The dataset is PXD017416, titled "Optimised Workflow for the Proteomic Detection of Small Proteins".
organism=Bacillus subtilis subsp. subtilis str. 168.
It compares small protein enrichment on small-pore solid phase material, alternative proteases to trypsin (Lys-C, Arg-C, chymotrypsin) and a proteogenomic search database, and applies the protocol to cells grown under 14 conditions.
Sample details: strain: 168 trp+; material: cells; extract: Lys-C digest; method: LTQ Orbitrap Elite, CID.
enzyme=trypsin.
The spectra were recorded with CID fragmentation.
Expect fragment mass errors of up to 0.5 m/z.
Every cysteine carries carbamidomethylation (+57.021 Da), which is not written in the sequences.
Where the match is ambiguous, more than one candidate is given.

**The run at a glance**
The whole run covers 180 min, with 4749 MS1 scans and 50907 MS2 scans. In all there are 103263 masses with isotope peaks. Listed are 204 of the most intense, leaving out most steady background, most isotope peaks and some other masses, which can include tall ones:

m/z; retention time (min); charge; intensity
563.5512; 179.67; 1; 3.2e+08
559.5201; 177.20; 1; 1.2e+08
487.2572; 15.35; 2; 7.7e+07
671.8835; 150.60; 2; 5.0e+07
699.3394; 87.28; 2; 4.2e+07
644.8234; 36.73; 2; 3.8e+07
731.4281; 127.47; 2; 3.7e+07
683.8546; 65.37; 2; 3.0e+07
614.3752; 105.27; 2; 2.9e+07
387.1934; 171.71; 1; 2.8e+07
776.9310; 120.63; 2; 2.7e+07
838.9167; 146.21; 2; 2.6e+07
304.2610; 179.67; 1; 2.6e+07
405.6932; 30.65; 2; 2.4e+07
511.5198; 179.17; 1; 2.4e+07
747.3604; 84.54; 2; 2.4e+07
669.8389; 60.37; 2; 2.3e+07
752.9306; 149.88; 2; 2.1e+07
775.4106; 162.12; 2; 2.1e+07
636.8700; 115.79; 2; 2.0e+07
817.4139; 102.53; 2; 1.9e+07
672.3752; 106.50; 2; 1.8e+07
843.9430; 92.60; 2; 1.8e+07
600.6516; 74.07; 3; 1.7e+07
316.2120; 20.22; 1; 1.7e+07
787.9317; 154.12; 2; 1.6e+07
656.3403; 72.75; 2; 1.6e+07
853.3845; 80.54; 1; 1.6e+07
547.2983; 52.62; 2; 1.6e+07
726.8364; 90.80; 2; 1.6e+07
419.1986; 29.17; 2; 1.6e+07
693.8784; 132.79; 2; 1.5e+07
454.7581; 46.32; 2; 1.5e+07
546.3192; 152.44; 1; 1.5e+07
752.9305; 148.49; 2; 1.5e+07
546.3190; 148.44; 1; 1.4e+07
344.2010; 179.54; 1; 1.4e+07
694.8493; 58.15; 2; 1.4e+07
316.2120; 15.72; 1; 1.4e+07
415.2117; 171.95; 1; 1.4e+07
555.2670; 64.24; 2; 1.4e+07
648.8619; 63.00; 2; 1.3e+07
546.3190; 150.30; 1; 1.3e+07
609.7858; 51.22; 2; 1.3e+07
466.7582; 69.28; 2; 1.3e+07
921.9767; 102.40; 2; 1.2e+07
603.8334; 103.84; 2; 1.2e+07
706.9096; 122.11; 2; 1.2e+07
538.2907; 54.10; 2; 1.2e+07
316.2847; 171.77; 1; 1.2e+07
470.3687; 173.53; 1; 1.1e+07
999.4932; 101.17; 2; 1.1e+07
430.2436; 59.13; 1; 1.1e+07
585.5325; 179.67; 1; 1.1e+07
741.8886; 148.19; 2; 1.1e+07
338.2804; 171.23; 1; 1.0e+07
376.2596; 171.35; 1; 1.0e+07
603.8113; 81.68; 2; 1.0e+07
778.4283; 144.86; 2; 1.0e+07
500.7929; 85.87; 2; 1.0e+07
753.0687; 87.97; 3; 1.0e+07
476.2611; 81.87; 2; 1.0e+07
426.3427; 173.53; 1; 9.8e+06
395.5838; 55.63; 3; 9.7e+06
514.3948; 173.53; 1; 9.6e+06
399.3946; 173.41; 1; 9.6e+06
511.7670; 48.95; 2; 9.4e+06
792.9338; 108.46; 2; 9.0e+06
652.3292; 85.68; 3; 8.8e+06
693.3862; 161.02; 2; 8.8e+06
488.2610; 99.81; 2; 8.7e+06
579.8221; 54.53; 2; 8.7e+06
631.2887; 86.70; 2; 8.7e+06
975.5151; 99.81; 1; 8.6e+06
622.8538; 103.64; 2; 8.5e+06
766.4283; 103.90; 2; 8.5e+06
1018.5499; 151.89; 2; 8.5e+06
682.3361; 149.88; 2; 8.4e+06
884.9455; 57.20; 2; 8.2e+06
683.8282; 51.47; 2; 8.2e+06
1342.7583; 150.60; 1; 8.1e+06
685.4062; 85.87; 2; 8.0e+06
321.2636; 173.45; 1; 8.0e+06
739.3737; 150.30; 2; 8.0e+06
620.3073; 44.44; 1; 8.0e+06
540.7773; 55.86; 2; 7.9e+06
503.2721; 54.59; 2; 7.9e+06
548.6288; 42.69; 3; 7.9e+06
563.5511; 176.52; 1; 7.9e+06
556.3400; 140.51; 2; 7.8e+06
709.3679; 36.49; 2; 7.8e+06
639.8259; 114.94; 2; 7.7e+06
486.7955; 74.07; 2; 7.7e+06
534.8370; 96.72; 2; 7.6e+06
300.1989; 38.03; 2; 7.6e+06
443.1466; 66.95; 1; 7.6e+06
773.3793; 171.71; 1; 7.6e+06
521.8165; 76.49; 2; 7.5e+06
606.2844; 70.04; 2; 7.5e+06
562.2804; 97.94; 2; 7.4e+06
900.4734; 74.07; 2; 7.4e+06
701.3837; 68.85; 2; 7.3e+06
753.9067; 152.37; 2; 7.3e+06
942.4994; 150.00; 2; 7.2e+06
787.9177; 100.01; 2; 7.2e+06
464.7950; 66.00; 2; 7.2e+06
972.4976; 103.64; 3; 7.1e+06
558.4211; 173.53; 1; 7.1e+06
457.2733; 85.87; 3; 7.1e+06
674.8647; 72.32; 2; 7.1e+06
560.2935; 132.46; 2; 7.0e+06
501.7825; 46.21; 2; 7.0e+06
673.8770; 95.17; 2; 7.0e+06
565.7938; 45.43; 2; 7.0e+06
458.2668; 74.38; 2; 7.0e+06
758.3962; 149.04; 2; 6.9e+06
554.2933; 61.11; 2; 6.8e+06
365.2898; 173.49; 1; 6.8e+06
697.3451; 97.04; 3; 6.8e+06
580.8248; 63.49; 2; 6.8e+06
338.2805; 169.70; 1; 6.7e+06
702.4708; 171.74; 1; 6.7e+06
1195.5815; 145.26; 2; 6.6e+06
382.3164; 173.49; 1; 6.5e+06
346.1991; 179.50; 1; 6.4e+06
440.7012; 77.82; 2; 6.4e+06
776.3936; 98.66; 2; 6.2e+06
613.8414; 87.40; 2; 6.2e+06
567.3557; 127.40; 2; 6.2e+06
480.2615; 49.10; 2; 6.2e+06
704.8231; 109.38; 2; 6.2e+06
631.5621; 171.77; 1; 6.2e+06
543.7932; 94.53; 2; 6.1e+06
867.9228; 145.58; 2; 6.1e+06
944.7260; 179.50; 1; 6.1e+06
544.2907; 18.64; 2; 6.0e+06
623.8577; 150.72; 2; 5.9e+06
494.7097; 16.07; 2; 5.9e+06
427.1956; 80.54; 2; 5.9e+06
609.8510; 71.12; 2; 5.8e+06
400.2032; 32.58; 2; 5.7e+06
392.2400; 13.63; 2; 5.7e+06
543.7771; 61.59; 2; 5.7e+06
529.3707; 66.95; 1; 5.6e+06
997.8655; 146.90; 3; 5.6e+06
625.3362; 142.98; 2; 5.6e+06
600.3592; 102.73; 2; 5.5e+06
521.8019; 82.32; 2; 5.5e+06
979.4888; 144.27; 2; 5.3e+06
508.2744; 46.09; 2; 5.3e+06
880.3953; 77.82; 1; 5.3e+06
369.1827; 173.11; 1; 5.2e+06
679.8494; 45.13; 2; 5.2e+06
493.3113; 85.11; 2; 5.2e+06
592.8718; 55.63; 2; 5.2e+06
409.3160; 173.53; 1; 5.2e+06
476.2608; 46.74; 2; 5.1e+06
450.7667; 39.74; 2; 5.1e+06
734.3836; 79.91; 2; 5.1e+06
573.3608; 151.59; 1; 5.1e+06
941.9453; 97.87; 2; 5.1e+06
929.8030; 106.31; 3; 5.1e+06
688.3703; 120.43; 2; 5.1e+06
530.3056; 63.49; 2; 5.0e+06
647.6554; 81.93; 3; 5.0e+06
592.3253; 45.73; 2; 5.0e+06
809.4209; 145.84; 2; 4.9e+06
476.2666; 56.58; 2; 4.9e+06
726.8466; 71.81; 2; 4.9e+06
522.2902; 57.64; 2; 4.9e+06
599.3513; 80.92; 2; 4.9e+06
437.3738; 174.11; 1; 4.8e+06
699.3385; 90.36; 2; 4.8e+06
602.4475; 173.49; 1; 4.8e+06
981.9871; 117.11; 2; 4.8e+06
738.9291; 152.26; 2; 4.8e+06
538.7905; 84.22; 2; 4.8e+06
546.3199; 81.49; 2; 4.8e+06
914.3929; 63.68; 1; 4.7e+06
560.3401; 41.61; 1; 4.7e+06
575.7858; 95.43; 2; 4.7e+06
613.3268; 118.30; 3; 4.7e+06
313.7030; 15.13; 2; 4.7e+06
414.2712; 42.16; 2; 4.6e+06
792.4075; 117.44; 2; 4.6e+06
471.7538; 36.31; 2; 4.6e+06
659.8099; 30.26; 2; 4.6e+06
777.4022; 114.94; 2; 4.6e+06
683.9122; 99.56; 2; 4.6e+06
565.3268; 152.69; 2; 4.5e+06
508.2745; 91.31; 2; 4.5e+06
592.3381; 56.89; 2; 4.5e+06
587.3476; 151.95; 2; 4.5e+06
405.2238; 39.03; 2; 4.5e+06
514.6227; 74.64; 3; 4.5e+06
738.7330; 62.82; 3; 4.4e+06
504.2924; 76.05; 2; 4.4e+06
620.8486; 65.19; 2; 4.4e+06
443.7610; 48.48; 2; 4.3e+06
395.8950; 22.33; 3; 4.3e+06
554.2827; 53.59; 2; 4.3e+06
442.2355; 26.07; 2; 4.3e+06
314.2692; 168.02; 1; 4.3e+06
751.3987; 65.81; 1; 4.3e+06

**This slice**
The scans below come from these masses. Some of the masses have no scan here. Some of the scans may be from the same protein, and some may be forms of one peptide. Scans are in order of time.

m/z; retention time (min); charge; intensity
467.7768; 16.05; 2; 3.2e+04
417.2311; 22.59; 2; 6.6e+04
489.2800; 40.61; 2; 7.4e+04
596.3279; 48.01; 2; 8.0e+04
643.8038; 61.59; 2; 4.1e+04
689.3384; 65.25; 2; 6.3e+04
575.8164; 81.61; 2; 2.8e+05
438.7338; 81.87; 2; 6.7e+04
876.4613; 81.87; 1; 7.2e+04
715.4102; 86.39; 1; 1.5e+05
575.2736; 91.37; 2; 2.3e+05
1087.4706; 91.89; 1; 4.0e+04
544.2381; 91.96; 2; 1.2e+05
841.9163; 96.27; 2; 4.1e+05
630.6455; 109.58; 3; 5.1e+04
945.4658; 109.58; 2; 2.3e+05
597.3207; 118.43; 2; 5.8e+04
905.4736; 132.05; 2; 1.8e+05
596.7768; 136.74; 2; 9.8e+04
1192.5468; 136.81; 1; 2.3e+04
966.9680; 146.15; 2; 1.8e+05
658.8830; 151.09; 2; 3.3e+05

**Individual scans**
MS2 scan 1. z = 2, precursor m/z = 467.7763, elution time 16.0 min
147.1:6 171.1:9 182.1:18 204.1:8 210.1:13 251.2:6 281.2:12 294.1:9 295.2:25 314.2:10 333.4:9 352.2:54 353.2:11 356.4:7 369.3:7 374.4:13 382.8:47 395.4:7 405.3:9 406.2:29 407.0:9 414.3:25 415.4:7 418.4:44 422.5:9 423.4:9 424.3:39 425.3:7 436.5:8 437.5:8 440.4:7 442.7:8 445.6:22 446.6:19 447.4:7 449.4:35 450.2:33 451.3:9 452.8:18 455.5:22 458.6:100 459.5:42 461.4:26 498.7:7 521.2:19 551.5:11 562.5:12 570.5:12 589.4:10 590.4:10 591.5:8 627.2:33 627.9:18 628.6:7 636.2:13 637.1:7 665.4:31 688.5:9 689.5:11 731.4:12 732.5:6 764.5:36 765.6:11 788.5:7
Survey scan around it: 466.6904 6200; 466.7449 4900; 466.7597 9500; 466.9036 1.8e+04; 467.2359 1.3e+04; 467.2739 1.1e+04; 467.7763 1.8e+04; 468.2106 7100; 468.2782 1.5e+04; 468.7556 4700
Candidates, best first: {"VAVNHPLGK": "99%"}
Protein: 3-dehydroquinate synthase (aroB, P31102)
Labelled peaks: {"147.1": "y1+", "171.1": "b2+", "204.1": "y2+", "333.4": "y6++", "382.8": "y7++", "414.3": "y4+", "415.4": "y4+ iso1", "418.4": "y8++", "458.6": "prec-H2O++", "521.2": "b5+", "551.5": "y5+", "665.4": "y6+", "731.4": "b7+", "732.5": "b7+ iso1", "764.5": "y7+", "765.6": "y7+ iso1", "788.5": "b8+"}

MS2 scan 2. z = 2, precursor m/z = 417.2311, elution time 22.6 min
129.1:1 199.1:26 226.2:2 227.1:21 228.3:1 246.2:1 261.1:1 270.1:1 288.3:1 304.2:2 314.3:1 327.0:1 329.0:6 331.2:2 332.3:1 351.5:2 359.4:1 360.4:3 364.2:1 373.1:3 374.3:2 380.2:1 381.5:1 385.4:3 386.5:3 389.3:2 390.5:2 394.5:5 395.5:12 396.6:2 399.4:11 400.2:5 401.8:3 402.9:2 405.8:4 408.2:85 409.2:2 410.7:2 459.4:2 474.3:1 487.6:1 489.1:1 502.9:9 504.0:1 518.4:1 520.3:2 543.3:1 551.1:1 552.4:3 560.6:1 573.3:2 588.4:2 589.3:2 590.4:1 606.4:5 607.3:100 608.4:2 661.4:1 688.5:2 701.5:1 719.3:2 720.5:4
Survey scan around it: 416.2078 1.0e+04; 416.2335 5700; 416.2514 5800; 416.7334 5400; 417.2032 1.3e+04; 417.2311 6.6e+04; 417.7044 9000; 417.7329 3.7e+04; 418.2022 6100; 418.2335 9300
Candidates, best first: {"LLSCVNK": "98%"}
Protein: SPbeta prophage-derived pesticidal crystal protein-like YokG (yokG, O32000)
Labelled peaks: {"199.1": "a2+", "227.1": "b2+", "304.2": "y5++", "360.4": "y3+", "408.2": "prec-H2O++", "573.3": "b5+", "607.3": "y5+", "608.4": "y5+ iso1", "720.5": "y6+"}

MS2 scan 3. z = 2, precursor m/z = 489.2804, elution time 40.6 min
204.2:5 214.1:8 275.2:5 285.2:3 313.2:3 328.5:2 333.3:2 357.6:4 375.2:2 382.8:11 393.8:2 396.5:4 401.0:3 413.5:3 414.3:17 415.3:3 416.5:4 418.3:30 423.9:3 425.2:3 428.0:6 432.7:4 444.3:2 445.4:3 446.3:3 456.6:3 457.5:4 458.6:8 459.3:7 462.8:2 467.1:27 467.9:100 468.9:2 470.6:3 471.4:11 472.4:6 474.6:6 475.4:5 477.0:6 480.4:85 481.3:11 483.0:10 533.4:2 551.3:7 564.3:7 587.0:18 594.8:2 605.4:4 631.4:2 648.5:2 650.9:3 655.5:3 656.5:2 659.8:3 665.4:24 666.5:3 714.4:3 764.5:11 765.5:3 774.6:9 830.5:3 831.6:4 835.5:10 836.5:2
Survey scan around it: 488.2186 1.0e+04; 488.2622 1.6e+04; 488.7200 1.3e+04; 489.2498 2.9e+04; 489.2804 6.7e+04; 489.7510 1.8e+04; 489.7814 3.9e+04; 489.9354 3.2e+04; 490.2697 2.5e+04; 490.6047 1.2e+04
Compared with scan 1, this peptide measures about 43.01 Da heavier. The peaks in common include that scan's y2+, y4+, y5+, y6+, y7+, y7++ and y8++. Moved by the same mass: that scan's b2+ to 214.1, b5+ to 564.3, b7+ to 774.6, b8+ to 831.6.
Candidates, best first: {"[+43.0058]-VAVNHPLGK": "85%"}
Protein: 3-dehydroquinate synthase (aroB, P31102)
Labelled peaks: {"204.2": "y2+", "214.1": "b2+", "285.2": "a3+", "313.2": "b3+", "382.8": "y7++", "414.3": "y4+", "415.3": "y4+ iso1", "418.3": "y8++", "480.4": "prec-H2O++", "551.3": "y5+", "564.3": "b5+", "665.4": "y6+", "666.5": "y6+ iso1", "764.5": "y7+", "765.5": "y7+ iso1", "774.6": "b7+", "831.6": "b8+", "835.5": "y8+", "836.5": "y8+ iso1"}

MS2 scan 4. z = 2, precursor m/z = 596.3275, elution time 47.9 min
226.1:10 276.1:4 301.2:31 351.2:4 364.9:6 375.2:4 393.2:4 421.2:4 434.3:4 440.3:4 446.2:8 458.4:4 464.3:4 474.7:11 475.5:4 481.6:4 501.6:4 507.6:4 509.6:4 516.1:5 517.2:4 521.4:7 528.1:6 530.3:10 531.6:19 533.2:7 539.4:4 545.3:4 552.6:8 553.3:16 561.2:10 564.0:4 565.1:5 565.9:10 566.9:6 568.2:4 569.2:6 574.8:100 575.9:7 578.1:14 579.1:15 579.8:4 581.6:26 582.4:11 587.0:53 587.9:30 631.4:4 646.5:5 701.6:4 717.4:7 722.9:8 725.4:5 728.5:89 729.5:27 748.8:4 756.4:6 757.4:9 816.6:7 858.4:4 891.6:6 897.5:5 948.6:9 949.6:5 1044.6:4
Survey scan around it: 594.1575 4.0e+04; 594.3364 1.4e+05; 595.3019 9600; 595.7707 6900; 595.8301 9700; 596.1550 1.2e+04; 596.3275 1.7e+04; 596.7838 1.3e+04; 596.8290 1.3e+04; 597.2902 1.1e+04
Candidates, best first: {"[+43.0058]-SLGYPSQIRK": "90%"}
Protein: 3-dehydroquinate synthase (aroB, P31102)
Labelled peaks: {"226.1": "b2-H2O+", "301.2": "b3+", "446.2": "b4-H2O+ or y7++", "464.3": "b4+", "474.7": "y8++", "531.6": "y9++", "561.2": "b5+", "587.0": "prec-H2O++", "631.4": "y5+", "728.5": "y6+", "729.5": "y6+ iso1", "891.6": "y7+", "948.6": "y8+", "949.6": "y8+ iso1", "1044.6": "y9-NH3+"}

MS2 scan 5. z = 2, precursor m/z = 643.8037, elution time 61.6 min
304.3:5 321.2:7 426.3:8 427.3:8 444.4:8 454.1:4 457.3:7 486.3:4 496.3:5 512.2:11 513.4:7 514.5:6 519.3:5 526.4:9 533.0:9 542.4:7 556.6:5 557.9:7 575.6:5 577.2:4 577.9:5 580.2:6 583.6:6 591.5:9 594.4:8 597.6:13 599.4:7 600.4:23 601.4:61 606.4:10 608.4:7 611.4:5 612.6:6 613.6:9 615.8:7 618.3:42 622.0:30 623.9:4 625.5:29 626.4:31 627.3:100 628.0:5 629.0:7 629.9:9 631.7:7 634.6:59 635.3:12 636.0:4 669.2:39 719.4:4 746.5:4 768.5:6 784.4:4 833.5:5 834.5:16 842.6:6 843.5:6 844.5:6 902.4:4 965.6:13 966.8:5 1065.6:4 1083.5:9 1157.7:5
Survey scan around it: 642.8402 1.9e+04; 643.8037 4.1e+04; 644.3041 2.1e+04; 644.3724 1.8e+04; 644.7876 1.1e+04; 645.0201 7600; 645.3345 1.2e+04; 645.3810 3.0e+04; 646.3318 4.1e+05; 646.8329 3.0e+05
Candidates, best first: {"[+43.0058]-AKEFVTNSYQG": "65%", "AK[+43.0058]EFVTNSYQG": "10%"}
The site of the modification is ambiguous.
Protein: SPbeta prophage-derived pesticidal crystal protein-like YokG (yokG, O32000) (or a close relative), if the peptide is right
Labelled peaks for the leading candidate: {"454.1": "y4+", "519.3": "b4+", "600.4": "b5-H2O+", "606.4": "b10++", "618.3": "b5+", "634.6": "prec-H2O++", "669.2": "y6+", "719.4": "b6+", "833.5": "b7+", "902.4": "b8-H2O+", "1083.5": "b9+"}

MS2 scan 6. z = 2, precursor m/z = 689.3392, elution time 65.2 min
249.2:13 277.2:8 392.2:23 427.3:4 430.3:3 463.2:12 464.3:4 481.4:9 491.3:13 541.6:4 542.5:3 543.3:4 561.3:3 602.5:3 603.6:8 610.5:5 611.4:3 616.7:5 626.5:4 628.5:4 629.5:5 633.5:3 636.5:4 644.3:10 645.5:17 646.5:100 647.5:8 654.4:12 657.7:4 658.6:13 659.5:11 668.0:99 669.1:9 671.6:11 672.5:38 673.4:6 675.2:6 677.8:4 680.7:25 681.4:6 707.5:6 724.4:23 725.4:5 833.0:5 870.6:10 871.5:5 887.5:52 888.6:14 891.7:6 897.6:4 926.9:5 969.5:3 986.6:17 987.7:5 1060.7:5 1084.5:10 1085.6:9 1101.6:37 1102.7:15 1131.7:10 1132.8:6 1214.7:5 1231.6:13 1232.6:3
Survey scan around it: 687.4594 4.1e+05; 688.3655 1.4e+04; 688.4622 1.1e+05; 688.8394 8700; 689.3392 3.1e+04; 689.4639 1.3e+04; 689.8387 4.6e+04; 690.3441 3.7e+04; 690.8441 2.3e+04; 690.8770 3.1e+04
Candidates, best first: {"LYDVYNEYK[+43.0058]K": "90%"}
Protein: SPbeta prophage-derived pesticidal crystal protein-like YokG (yokG, O32000)
Labelled peaks: {"249.2": "a2+", "277.2": "b2+", "392.2": "b3+", "481.4": "y3+", "491.3": "b4+", "610.5": "y4+", "654.4": "b5+", "680.7": "prec-H2O++", "707.5": "y5-NH3+", "724.4": "y5+", "725.4": "y5+ iso1", "887.5": "y6+", "888.6": "y6+ iso1", "897.6": "b7+", "969.5": "y7-NH3+", "986.6": "y7+", "987.7": "y7+ iso1", "1084.5": "y8-NH3+", "1085.6": "y8-NH3+ iso1", "1101.6": "y8+", "1102.7": "y8+ iso1", "1231.6": "b9+", "1232.6": "b9+ iso1"}

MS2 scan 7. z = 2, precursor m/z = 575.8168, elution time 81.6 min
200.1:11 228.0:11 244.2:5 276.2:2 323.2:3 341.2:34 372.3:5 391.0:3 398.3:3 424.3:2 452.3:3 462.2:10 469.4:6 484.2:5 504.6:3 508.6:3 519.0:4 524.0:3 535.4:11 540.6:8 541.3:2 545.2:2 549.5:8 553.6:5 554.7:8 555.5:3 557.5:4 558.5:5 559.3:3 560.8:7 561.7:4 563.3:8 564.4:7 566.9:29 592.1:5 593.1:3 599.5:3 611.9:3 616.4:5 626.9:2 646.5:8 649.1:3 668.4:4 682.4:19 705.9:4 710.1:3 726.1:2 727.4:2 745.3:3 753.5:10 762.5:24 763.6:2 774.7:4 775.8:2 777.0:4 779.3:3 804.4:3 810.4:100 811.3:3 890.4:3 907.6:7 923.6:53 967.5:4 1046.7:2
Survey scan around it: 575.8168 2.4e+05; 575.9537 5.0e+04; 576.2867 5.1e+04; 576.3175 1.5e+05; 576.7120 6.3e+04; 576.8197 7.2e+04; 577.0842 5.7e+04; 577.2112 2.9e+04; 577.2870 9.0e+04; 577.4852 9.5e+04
Candidates, best first: {"NLIGAFYQPK": "99%"}
Protein: 3-dehydroquinate synthase (aroB, P31102)
Labelled peaks: {"200.1": "a2+", "228.0": "b2+", "244.2": "y2+", "323.2": "b3-H2O+", "341.2": "b3+", "372.3": "y3+", "398.3": "b4+", "452.3": "b5-NH3+", "462.2": "y8++", "469.4": "b5+", "535.4": "y4+", "566.9": "prec-H2O++", "599.5": "b6-NH3+", "616.4": "b6+", "682.4": "y5+", "753.5": "y6+", "762.5": "b7-NH3+", "763.6": "b7-NH3+ iso1", "810.4": "y7+", "811.3": "y7+ iso1", "890.4": "b8-NH3+", "907.6": "b8+", "923.6": "y8+"}

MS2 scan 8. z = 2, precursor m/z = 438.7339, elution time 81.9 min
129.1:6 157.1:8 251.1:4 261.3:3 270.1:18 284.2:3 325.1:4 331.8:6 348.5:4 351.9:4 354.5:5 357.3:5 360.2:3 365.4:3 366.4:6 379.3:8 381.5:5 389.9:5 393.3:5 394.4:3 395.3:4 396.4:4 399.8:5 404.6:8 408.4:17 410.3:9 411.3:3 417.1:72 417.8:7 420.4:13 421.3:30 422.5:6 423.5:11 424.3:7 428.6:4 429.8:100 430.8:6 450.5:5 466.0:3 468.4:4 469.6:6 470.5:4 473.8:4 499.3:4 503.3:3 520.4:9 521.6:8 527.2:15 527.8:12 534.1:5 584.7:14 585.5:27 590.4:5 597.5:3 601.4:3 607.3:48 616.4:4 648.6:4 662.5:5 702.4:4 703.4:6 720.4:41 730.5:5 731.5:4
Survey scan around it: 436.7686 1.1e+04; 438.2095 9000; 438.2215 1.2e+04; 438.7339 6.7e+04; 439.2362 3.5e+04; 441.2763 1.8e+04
Against scan 2, the neutral mass is about 43.01 Da heavier. Recurring here: scan 2's y3+, y5+ and y6+. Moved by the same mass: that scan's b2+ to 270.1, b5+ to 616.4.
Candidates, best first: {"[+43.0058]-LLSCVNK": "85%"}
Protein: SPbeta prophage-derived pesticidal crystal protein-like YokG (yokG, O32000)
Labelled peaks: {"157.1": "b1+", "261.3": "y2+", "270.1": "b2+", "357.3": "b3+", "360.2": "y3+", "429.8": "prec-H2O++", "499.3": "b4-H2O+", "520.4": "y4+", "607.3": "y5+", "616.4": "b5+", "703.4": "y6-NH3+", "720.4": "y6+", "730.5": "b6+"}

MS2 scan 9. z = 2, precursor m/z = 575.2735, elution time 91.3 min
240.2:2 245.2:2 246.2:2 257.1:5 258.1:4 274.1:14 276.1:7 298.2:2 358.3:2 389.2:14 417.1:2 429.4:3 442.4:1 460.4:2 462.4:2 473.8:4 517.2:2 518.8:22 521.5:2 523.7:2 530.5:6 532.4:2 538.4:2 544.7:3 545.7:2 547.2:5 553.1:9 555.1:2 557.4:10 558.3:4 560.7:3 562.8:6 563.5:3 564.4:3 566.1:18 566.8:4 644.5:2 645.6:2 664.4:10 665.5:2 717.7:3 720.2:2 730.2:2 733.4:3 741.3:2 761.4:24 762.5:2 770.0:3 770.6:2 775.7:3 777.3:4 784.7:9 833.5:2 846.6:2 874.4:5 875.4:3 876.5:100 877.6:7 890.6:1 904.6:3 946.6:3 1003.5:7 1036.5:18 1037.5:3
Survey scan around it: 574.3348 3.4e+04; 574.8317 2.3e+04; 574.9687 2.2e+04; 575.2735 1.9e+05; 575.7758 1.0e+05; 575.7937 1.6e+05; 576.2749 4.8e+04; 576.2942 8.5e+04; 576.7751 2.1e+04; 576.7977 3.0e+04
Candidates, best first: {"LCDWWLEK": "99%"}
Protein: SPbeta prophage-derived pesticidal crystal protein-like YokG (yokG, O32000)
Labelled peaks: {"246.2": "a2+", "274.1": "b2+", "276.1": "y2+", "389.2": "y3+ or b3+", "518.8": "y7++", "547.2": "a4+", "566.1": "prec-H2O++", "761.4": "y5+", "762.5": "y5+ iso1", "874.4": "b6+", "875.4": "b6+ iso1", "876.5": "y6+", "877.6": "y6+ iso1", "1003.5": "b7+", "1036.5": "y7+", "1037.5": "y7+ iso1"}

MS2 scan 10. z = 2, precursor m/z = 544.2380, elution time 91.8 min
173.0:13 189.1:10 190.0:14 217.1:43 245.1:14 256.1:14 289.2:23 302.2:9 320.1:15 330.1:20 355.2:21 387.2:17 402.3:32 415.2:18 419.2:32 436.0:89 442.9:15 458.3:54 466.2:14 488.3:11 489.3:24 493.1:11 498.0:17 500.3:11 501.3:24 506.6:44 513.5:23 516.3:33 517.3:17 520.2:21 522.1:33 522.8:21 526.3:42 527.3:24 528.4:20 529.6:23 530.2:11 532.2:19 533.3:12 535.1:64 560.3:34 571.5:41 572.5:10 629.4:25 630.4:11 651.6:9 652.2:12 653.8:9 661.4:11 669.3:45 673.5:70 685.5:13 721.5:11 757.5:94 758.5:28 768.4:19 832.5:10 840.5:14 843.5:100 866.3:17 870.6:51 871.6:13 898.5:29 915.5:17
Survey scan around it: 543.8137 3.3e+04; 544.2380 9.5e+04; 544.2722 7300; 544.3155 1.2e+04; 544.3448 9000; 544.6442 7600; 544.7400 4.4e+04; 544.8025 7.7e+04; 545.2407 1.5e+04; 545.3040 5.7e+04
Candidates, best first: {"[+43.0058]-EFVTNSYQG": "85%"}
Protein: SPbeta prophage-derived pesticidal crystal protein-like YokG (yokG, O32000) (or a close relative)
Labelled peaks: {"173.0": "b1+", "302.2": "b2-H2O+", "320.1": "b2+", "419.2": "b3+", "520.2": "b4+", "535.1": "prec-H2O++", "652.2": "y6-NH3+", "669.3": "y6+", "721.5": "b6+", "768.4": "y7+", "866.3": "b7-H2O+", "915.5": "y8+"}

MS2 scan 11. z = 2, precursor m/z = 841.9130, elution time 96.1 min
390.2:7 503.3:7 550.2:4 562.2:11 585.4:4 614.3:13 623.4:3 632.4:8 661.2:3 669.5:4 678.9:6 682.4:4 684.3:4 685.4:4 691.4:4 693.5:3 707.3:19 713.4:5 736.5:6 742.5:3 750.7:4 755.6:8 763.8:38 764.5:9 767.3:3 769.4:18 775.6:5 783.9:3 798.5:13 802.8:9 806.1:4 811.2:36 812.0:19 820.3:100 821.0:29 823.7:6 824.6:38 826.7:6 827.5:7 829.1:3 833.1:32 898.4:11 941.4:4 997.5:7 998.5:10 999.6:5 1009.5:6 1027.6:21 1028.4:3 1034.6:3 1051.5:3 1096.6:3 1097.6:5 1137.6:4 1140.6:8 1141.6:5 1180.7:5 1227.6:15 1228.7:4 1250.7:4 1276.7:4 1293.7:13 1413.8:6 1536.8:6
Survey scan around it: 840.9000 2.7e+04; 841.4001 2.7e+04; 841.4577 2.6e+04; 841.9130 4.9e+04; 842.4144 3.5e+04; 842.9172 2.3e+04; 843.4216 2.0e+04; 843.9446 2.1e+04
Candidates, best first: {"[+43.0058]-LLGESLEEHEINEK": "85%"}
Protein: SPbeta prophage-derived pesticidal crystal protein-like YokG (yokG, O32000)
Labelled peaks: {"390.2": "y3+", "503.3": "y4+", "562.2": "y9-H2O++ or y9-NH3++", "614.3": "y10++ or y5-H2O+", "632.4": "y5+", "678.9": "y11++", "707.3": "y12++", "763.8": "y13++", "769.4": "y6+", "833.1": "prec-H2O++", "898.4": "y7+", "1009.5": "y8-H2O+", "1027.6": "y8+", "1028.4": "y8+ iso1", "1051.5": "b9+", "1140.6": "y9+", "1141.6": "y9+ iso1", "1180.7": "b10+", "1227.6": "y10+", "1228.7": "y10+ iso1", "1293.7": "b11+", "1413.8": "y12+", "1536.8": "b13+"}

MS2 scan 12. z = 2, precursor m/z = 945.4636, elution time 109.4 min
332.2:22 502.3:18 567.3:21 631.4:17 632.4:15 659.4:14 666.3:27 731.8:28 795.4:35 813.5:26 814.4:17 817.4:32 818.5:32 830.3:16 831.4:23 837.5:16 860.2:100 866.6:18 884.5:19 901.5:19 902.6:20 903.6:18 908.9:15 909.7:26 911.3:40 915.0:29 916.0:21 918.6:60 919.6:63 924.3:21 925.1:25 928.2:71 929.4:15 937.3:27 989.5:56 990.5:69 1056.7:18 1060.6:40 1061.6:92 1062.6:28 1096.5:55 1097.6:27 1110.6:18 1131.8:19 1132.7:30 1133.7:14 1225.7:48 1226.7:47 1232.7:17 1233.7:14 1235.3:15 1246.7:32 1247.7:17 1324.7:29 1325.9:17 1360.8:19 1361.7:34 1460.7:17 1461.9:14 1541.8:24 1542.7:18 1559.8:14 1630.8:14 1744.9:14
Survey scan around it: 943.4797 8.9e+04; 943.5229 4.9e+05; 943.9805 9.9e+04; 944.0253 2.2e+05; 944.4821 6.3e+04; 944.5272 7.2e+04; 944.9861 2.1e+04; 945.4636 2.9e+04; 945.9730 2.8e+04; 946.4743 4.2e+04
Candidates, best first: {"LSTDLDNAAATWEAVANK": "99%"}
Protein: SPbeta prophage-derived pesticidal crystal protein-like YokG (yokG, O32000)
Labelled peaks: {"332.2": "y3+", "502.3": "y5+", "631.4": "y6+", "813.5": "b8-NH3+", "814.4": "b8-NH3+ iso1", "817.4": "y7+", "830.3": "b8+", "884.5": "b9-NH3+", "901.5": "b9+ or y8-NH3+", "918.6": "y8+", "989.5": "y9+", "1060.6": "y10+", "1131.8": "y11+", "1360.8": "y13+", "1541.8": "b15-NH3+", "1542.7": "b15-NH3+ iso1"}

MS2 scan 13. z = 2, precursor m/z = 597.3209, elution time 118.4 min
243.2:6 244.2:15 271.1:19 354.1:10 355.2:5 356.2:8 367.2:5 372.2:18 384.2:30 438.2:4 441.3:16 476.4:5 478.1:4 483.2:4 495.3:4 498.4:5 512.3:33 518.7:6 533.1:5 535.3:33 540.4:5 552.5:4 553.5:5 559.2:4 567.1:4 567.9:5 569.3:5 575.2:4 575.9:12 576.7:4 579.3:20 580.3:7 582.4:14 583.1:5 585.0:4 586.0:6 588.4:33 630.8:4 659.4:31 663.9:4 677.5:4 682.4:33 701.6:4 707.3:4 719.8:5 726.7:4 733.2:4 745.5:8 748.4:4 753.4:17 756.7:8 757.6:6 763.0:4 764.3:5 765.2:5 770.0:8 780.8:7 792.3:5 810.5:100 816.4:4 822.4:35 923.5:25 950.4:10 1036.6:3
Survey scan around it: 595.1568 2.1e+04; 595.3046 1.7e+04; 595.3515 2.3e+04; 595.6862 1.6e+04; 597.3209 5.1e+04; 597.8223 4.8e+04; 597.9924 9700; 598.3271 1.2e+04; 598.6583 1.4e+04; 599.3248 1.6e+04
Compared with scan 7, this peptide measures about 43.01 Da heavier. Shared peaks include scan 7's y2+, y3+, y4+, y5+, y6+, y7+ and y8+. Shifted by that mass: scan 7's b2+ to 271.1, b3+ to 384.2, b4+ to 441.3, b5+ to 512.3, b6+ to 659.4.
Candidates, best first: {"[+43.0058]-NLIGAFYQPK": "90%"}
Protein: 3-dehydroquinate synthase (aroB, P31102)
Labelled peaks: {"243.2": "a2+", "244.2": "y2+", "271.1": "b2+", "356.2": "a3+", "367.2": "b3-NH3+", "372.2": "y3+", "384.2": "b3+", "441.3": "b4+", "495.3": "b5-NH3+", "512.3": "b5+", "535.3": "y4+", "588.4": "prec-H2O++", "659.4": "b6+", "682.4": "y5+", "753.4": "y6+", "810.5": "y7+", "822.4": "b7+", "923.5": "y8+", "950.4": "b8+", "1036.6": "y9+"}

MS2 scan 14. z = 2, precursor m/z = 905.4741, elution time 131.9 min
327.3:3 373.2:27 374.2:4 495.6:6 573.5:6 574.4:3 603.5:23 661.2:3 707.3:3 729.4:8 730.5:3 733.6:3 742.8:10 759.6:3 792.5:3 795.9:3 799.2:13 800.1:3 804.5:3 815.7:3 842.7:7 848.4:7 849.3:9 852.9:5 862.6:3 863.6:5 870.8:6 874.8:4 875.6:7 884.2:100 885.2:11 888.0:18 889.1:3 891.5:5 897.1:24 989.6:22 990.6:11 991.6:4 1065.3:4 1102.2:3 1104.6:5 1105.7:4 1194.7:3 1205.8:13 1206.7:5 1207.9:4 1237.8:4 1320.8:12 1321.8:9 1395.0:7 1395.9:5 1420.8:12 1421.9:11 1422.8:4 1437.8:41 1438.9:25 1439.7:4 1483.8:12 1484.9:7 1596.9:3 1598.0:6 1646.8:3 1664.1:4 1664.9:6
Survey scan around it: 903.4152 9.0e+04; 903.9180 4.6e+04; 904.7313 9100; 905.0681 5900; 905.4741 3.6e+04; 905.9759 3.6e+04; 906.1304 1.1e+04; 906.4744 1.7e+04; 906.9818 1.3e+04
Candidates, best first: {"[+43.0058]-AVLYDTDFLRSLPEK": "90%"}
Protein: 3-dehydroquinate synthase (aroB, P31102)
Labelled peaks: {"327.3": "b3+", "373.2": "y3+", "374.2": "y3+ iso1", "495.6": "y8++", "573.5": "y5+", "574.4": "y5+ iso1", "603.5": "y10++", "661.2": "y11++", "729.4": "y6+", "730.5": "y6+ iso1", "742.8": "y12++", "799.2": "y13++", "842.7": "y7+", "989.6": "y8+", "990.6": "y8+ iso1", "1104.6": "y9+", "1105.7": "y9+ iso1", "1205.8": "y10+", "1206.7": "y10+ iso1", "1237.8": "b10+", "1320.8": "y11+", "1321.8": "y11+ iso1", "1420.8": "b12-NH3+", "1421.9": "b12-NH3+ iso1", "1437.8": "b12+", "1438.9": "b12+ iso1", "1483.8": "y12+", "1484.9": "y12+ iso1", "1596.9": "y13+", "1646.8": "b14-NH3+", "1664.1": "b14+"}

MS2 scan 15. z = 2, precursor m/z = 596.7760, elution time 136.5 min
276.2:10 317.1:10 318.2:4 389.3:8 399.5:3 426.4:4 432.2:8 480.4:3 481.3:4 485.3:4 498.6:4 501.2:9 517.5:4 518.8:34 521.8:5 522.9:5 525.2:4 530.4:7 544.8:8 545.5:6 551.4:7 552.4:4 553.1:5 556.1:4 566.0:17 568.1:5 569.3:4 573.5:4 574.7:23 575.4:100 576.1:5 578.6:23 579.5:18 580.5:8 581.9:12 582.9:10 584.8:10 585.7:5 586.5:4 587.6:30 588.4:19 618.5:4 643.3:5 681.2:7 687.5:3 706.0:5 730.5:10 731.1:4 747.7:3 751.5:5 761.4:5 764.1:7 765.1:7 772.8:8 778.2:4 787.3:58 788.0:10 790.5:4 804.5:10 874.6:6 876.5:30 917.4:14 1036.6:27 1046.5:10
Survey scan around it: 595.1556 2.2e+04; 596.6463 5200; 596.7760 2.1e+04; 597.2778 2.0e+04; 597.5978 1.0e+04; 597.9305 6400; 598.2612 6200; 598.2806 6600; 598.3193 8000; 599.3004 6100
Relative to scan 9, this peptide measures about 43.00 Da heavier. Shared peaks include scan 9's y2+, y5+, y6+, y7+ and y7++. Shifted by that mass: that scan's b2+ to 317.1, b6+ to 917.4, b7+ to 1046.5.
Candidates, best first: {"[+43.0058]-LCDWWLEK": "90%"}
Protein: SPbeta prophage-derived pesticidal crystal protein-like YokG (yokG, O32000)
Labelled peaks: {"276.2": "y2+", "317.1": "b2+", "389.3": "y3+", "432.2": "b3+", "518.8": "y7++", "575.4": "y4+", "761.4": "y5+", "804.5": "b5+", "876.5": "y6+", "917.4": "b6+", "1036.6": "y7+", "1046.5": "b7+"}

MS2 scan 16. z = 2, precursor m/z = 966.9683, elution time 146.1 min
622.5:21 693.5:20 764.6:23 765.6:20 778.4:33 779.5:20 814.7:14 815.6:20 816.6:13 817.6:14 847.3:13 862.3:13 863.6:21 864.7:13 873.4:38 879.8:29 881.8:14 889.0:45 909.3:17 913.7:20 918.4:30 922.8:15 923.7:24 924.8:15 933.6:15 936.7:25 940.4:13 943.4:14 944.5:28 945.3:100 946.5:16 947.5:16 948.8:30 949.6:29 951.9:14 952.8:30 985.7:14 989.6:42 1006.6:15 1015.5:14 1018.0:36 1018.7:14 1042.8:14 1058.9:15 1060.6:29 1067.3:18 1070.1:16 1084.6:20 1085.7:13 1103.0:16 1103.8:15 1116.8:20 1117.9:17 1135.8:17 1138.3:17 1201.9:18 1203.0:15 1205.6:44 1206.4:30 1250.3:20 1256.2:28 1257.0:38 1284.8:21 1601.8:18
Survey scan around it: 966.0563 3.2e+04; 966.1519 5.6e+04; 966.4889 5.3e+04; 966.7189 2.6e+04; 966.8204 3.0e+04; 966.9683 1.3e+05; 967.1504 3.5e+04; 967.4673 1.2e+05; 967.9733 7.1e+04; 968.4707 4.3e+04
Candidates, best first: {"[+43.0058]-LSTDLDNAAATWEAVANK": "40%"}
Protein: SPbeta prophage-derived pesticidal crystal protein-like YokG (yokG, O32000), if the peptide is right
Labelled peaks: {"873.4": "b8+", "889.0": "y17++", "918.4": "y8+", "944.5": "b9+", "989.6": "y9+", "1015.5": "b10+", "1060.6": "y10+", "1601.8": "b15+"}

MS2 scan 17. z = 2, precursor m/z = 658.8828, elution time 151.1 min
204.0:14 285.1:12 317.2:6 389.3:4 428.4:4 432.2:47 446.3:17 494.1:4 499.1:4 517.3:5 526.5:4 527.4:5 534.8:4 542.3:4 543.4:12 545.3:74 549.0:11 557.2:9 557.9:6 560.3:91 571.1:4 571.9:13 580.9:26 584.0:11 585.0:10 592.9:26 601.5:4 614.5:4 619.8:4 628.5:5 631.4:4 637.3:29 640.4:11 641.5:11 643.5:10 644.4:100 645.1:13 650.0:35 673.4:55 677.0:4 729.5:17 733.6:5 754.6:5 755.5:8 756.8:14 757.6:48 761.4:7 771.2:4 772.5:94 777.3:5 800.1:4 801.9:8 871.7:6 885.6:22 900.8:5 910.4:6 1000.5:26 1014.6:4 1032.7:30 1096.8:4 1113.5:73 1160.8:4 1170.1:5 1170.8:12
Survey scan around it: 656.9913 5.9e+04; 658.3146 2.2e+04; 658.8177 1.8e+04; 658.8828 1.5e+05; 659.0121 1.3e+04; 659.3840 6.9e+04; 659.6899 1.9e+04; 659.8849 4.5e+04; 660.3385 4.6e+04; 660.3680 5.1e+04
Candidates, best first: {"[+43.0058]-IQFIVLNELGK": "90%"}
Protein: 3-dehydroquinate synthase (aroB, P31102)
Labelled peaks: {"204.0": "y2+", "285.1": "b2+", "317.2": "y3+", "432.2": "b3+", "446.3": "y4+", "517.3": "a4+", "527.4": "b4-H2O+", "542.3": "y5-H2O+", "545.3": "b4+", "560.3": "y5+", "571.9": "y10-H2O++", "580.9": "y10++", "644.4": "b5+", "650.0": "prec-H2O++", "673.4": "y6+", "729.5": "a6+", "754.6": "y7-H2O+", "755.5": "y7-NH3+", "757.6": "b6+", "772.5": "y7+", "885.6": "y8+", "1000.5": "b8+", "1014.6": "y9-H2O+", "1032.7": "y9+", "1113.5": "b9+", "1170.8": "b10+"}

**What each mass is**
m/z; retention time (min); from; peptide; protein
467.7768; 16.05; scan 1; VAVNHPLGK; aroB
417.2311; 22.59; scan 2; LLSCVNK; yokG
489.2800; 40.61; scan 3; [+43.0058]-VAVNHPLGK; aroB
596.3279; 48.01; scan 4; [+43.0058]-SLGYPSQIRK; aroB
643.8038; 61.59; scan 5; [+43.0058]-AKEFVTNSYQG (uncertain); yokG (or a close relative), if the peptide is right
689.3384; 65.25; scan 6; LYDVYNEYK[+43.0058]K; yokG
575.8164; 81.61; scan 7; NLIGAFYQPK; aroB
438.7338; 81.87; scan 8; [+43.0058]-LLSCVNK; yokG
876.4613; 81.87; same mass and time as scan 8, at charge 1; [+43.0058]-LLSCVNK; yokG
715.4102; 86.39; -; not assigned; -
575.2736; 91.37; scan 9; LCDWWLEK; yokG
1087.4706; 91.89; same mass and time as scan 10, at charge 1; [+43.0058]-EFVTNSYQG; yokG (or a close relative)
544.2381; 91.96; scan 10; [+43.0058]-EFVTNSYQG; yokG (or a close relative)
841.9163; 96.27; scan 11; [+43.0058]-LLGESLEEHEINEK; yokG
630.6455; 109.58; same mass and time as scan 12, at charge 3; LSTDLDNAAATWEAVANK; yokG
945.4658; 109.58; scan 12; LSTDLDNAAATWEAVANK; yokG
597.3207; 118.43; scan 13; [+43.0058]-NLIGAFYQPK; aroB
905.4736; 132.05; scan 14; [+43.0058]-AVLYDTDFLRSLPEK; aroB
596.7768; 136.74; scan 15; [+43.0058]-LCDWWLEK; yokG
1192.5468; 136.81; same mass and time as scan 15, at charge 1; [+43.0058]-LCDWWLEK; yokG
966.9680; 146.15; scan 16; [+43.0058]-LSTDLDNAAATWEAVANK (only a guess); yokG, if the peptide is right
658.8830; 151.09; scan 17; [+43.0058]-IQFIVLNELGK; aroB

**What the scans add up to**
- Scans 1, 3, 4, 7, 13, 14 and 17: 5 peptides of 3-dehydroquinate synthase (aroB, P31102). These scans cover residues 143-176, 297-306 and 328-338 of its 362 residues.
- Scans 2, 6, 8, 9, 10, 11, 12 and 15: 6 peptides of SPbeta prophage-derived pesticidal crystal protein-like YokG (yokG, O32000). These scans cover residues 70-94, 212-225, 329-346 and 349-357 of its 357 residues. 1 of the peptides could also come from a close relative. Scans 5 and 16 may belong here too.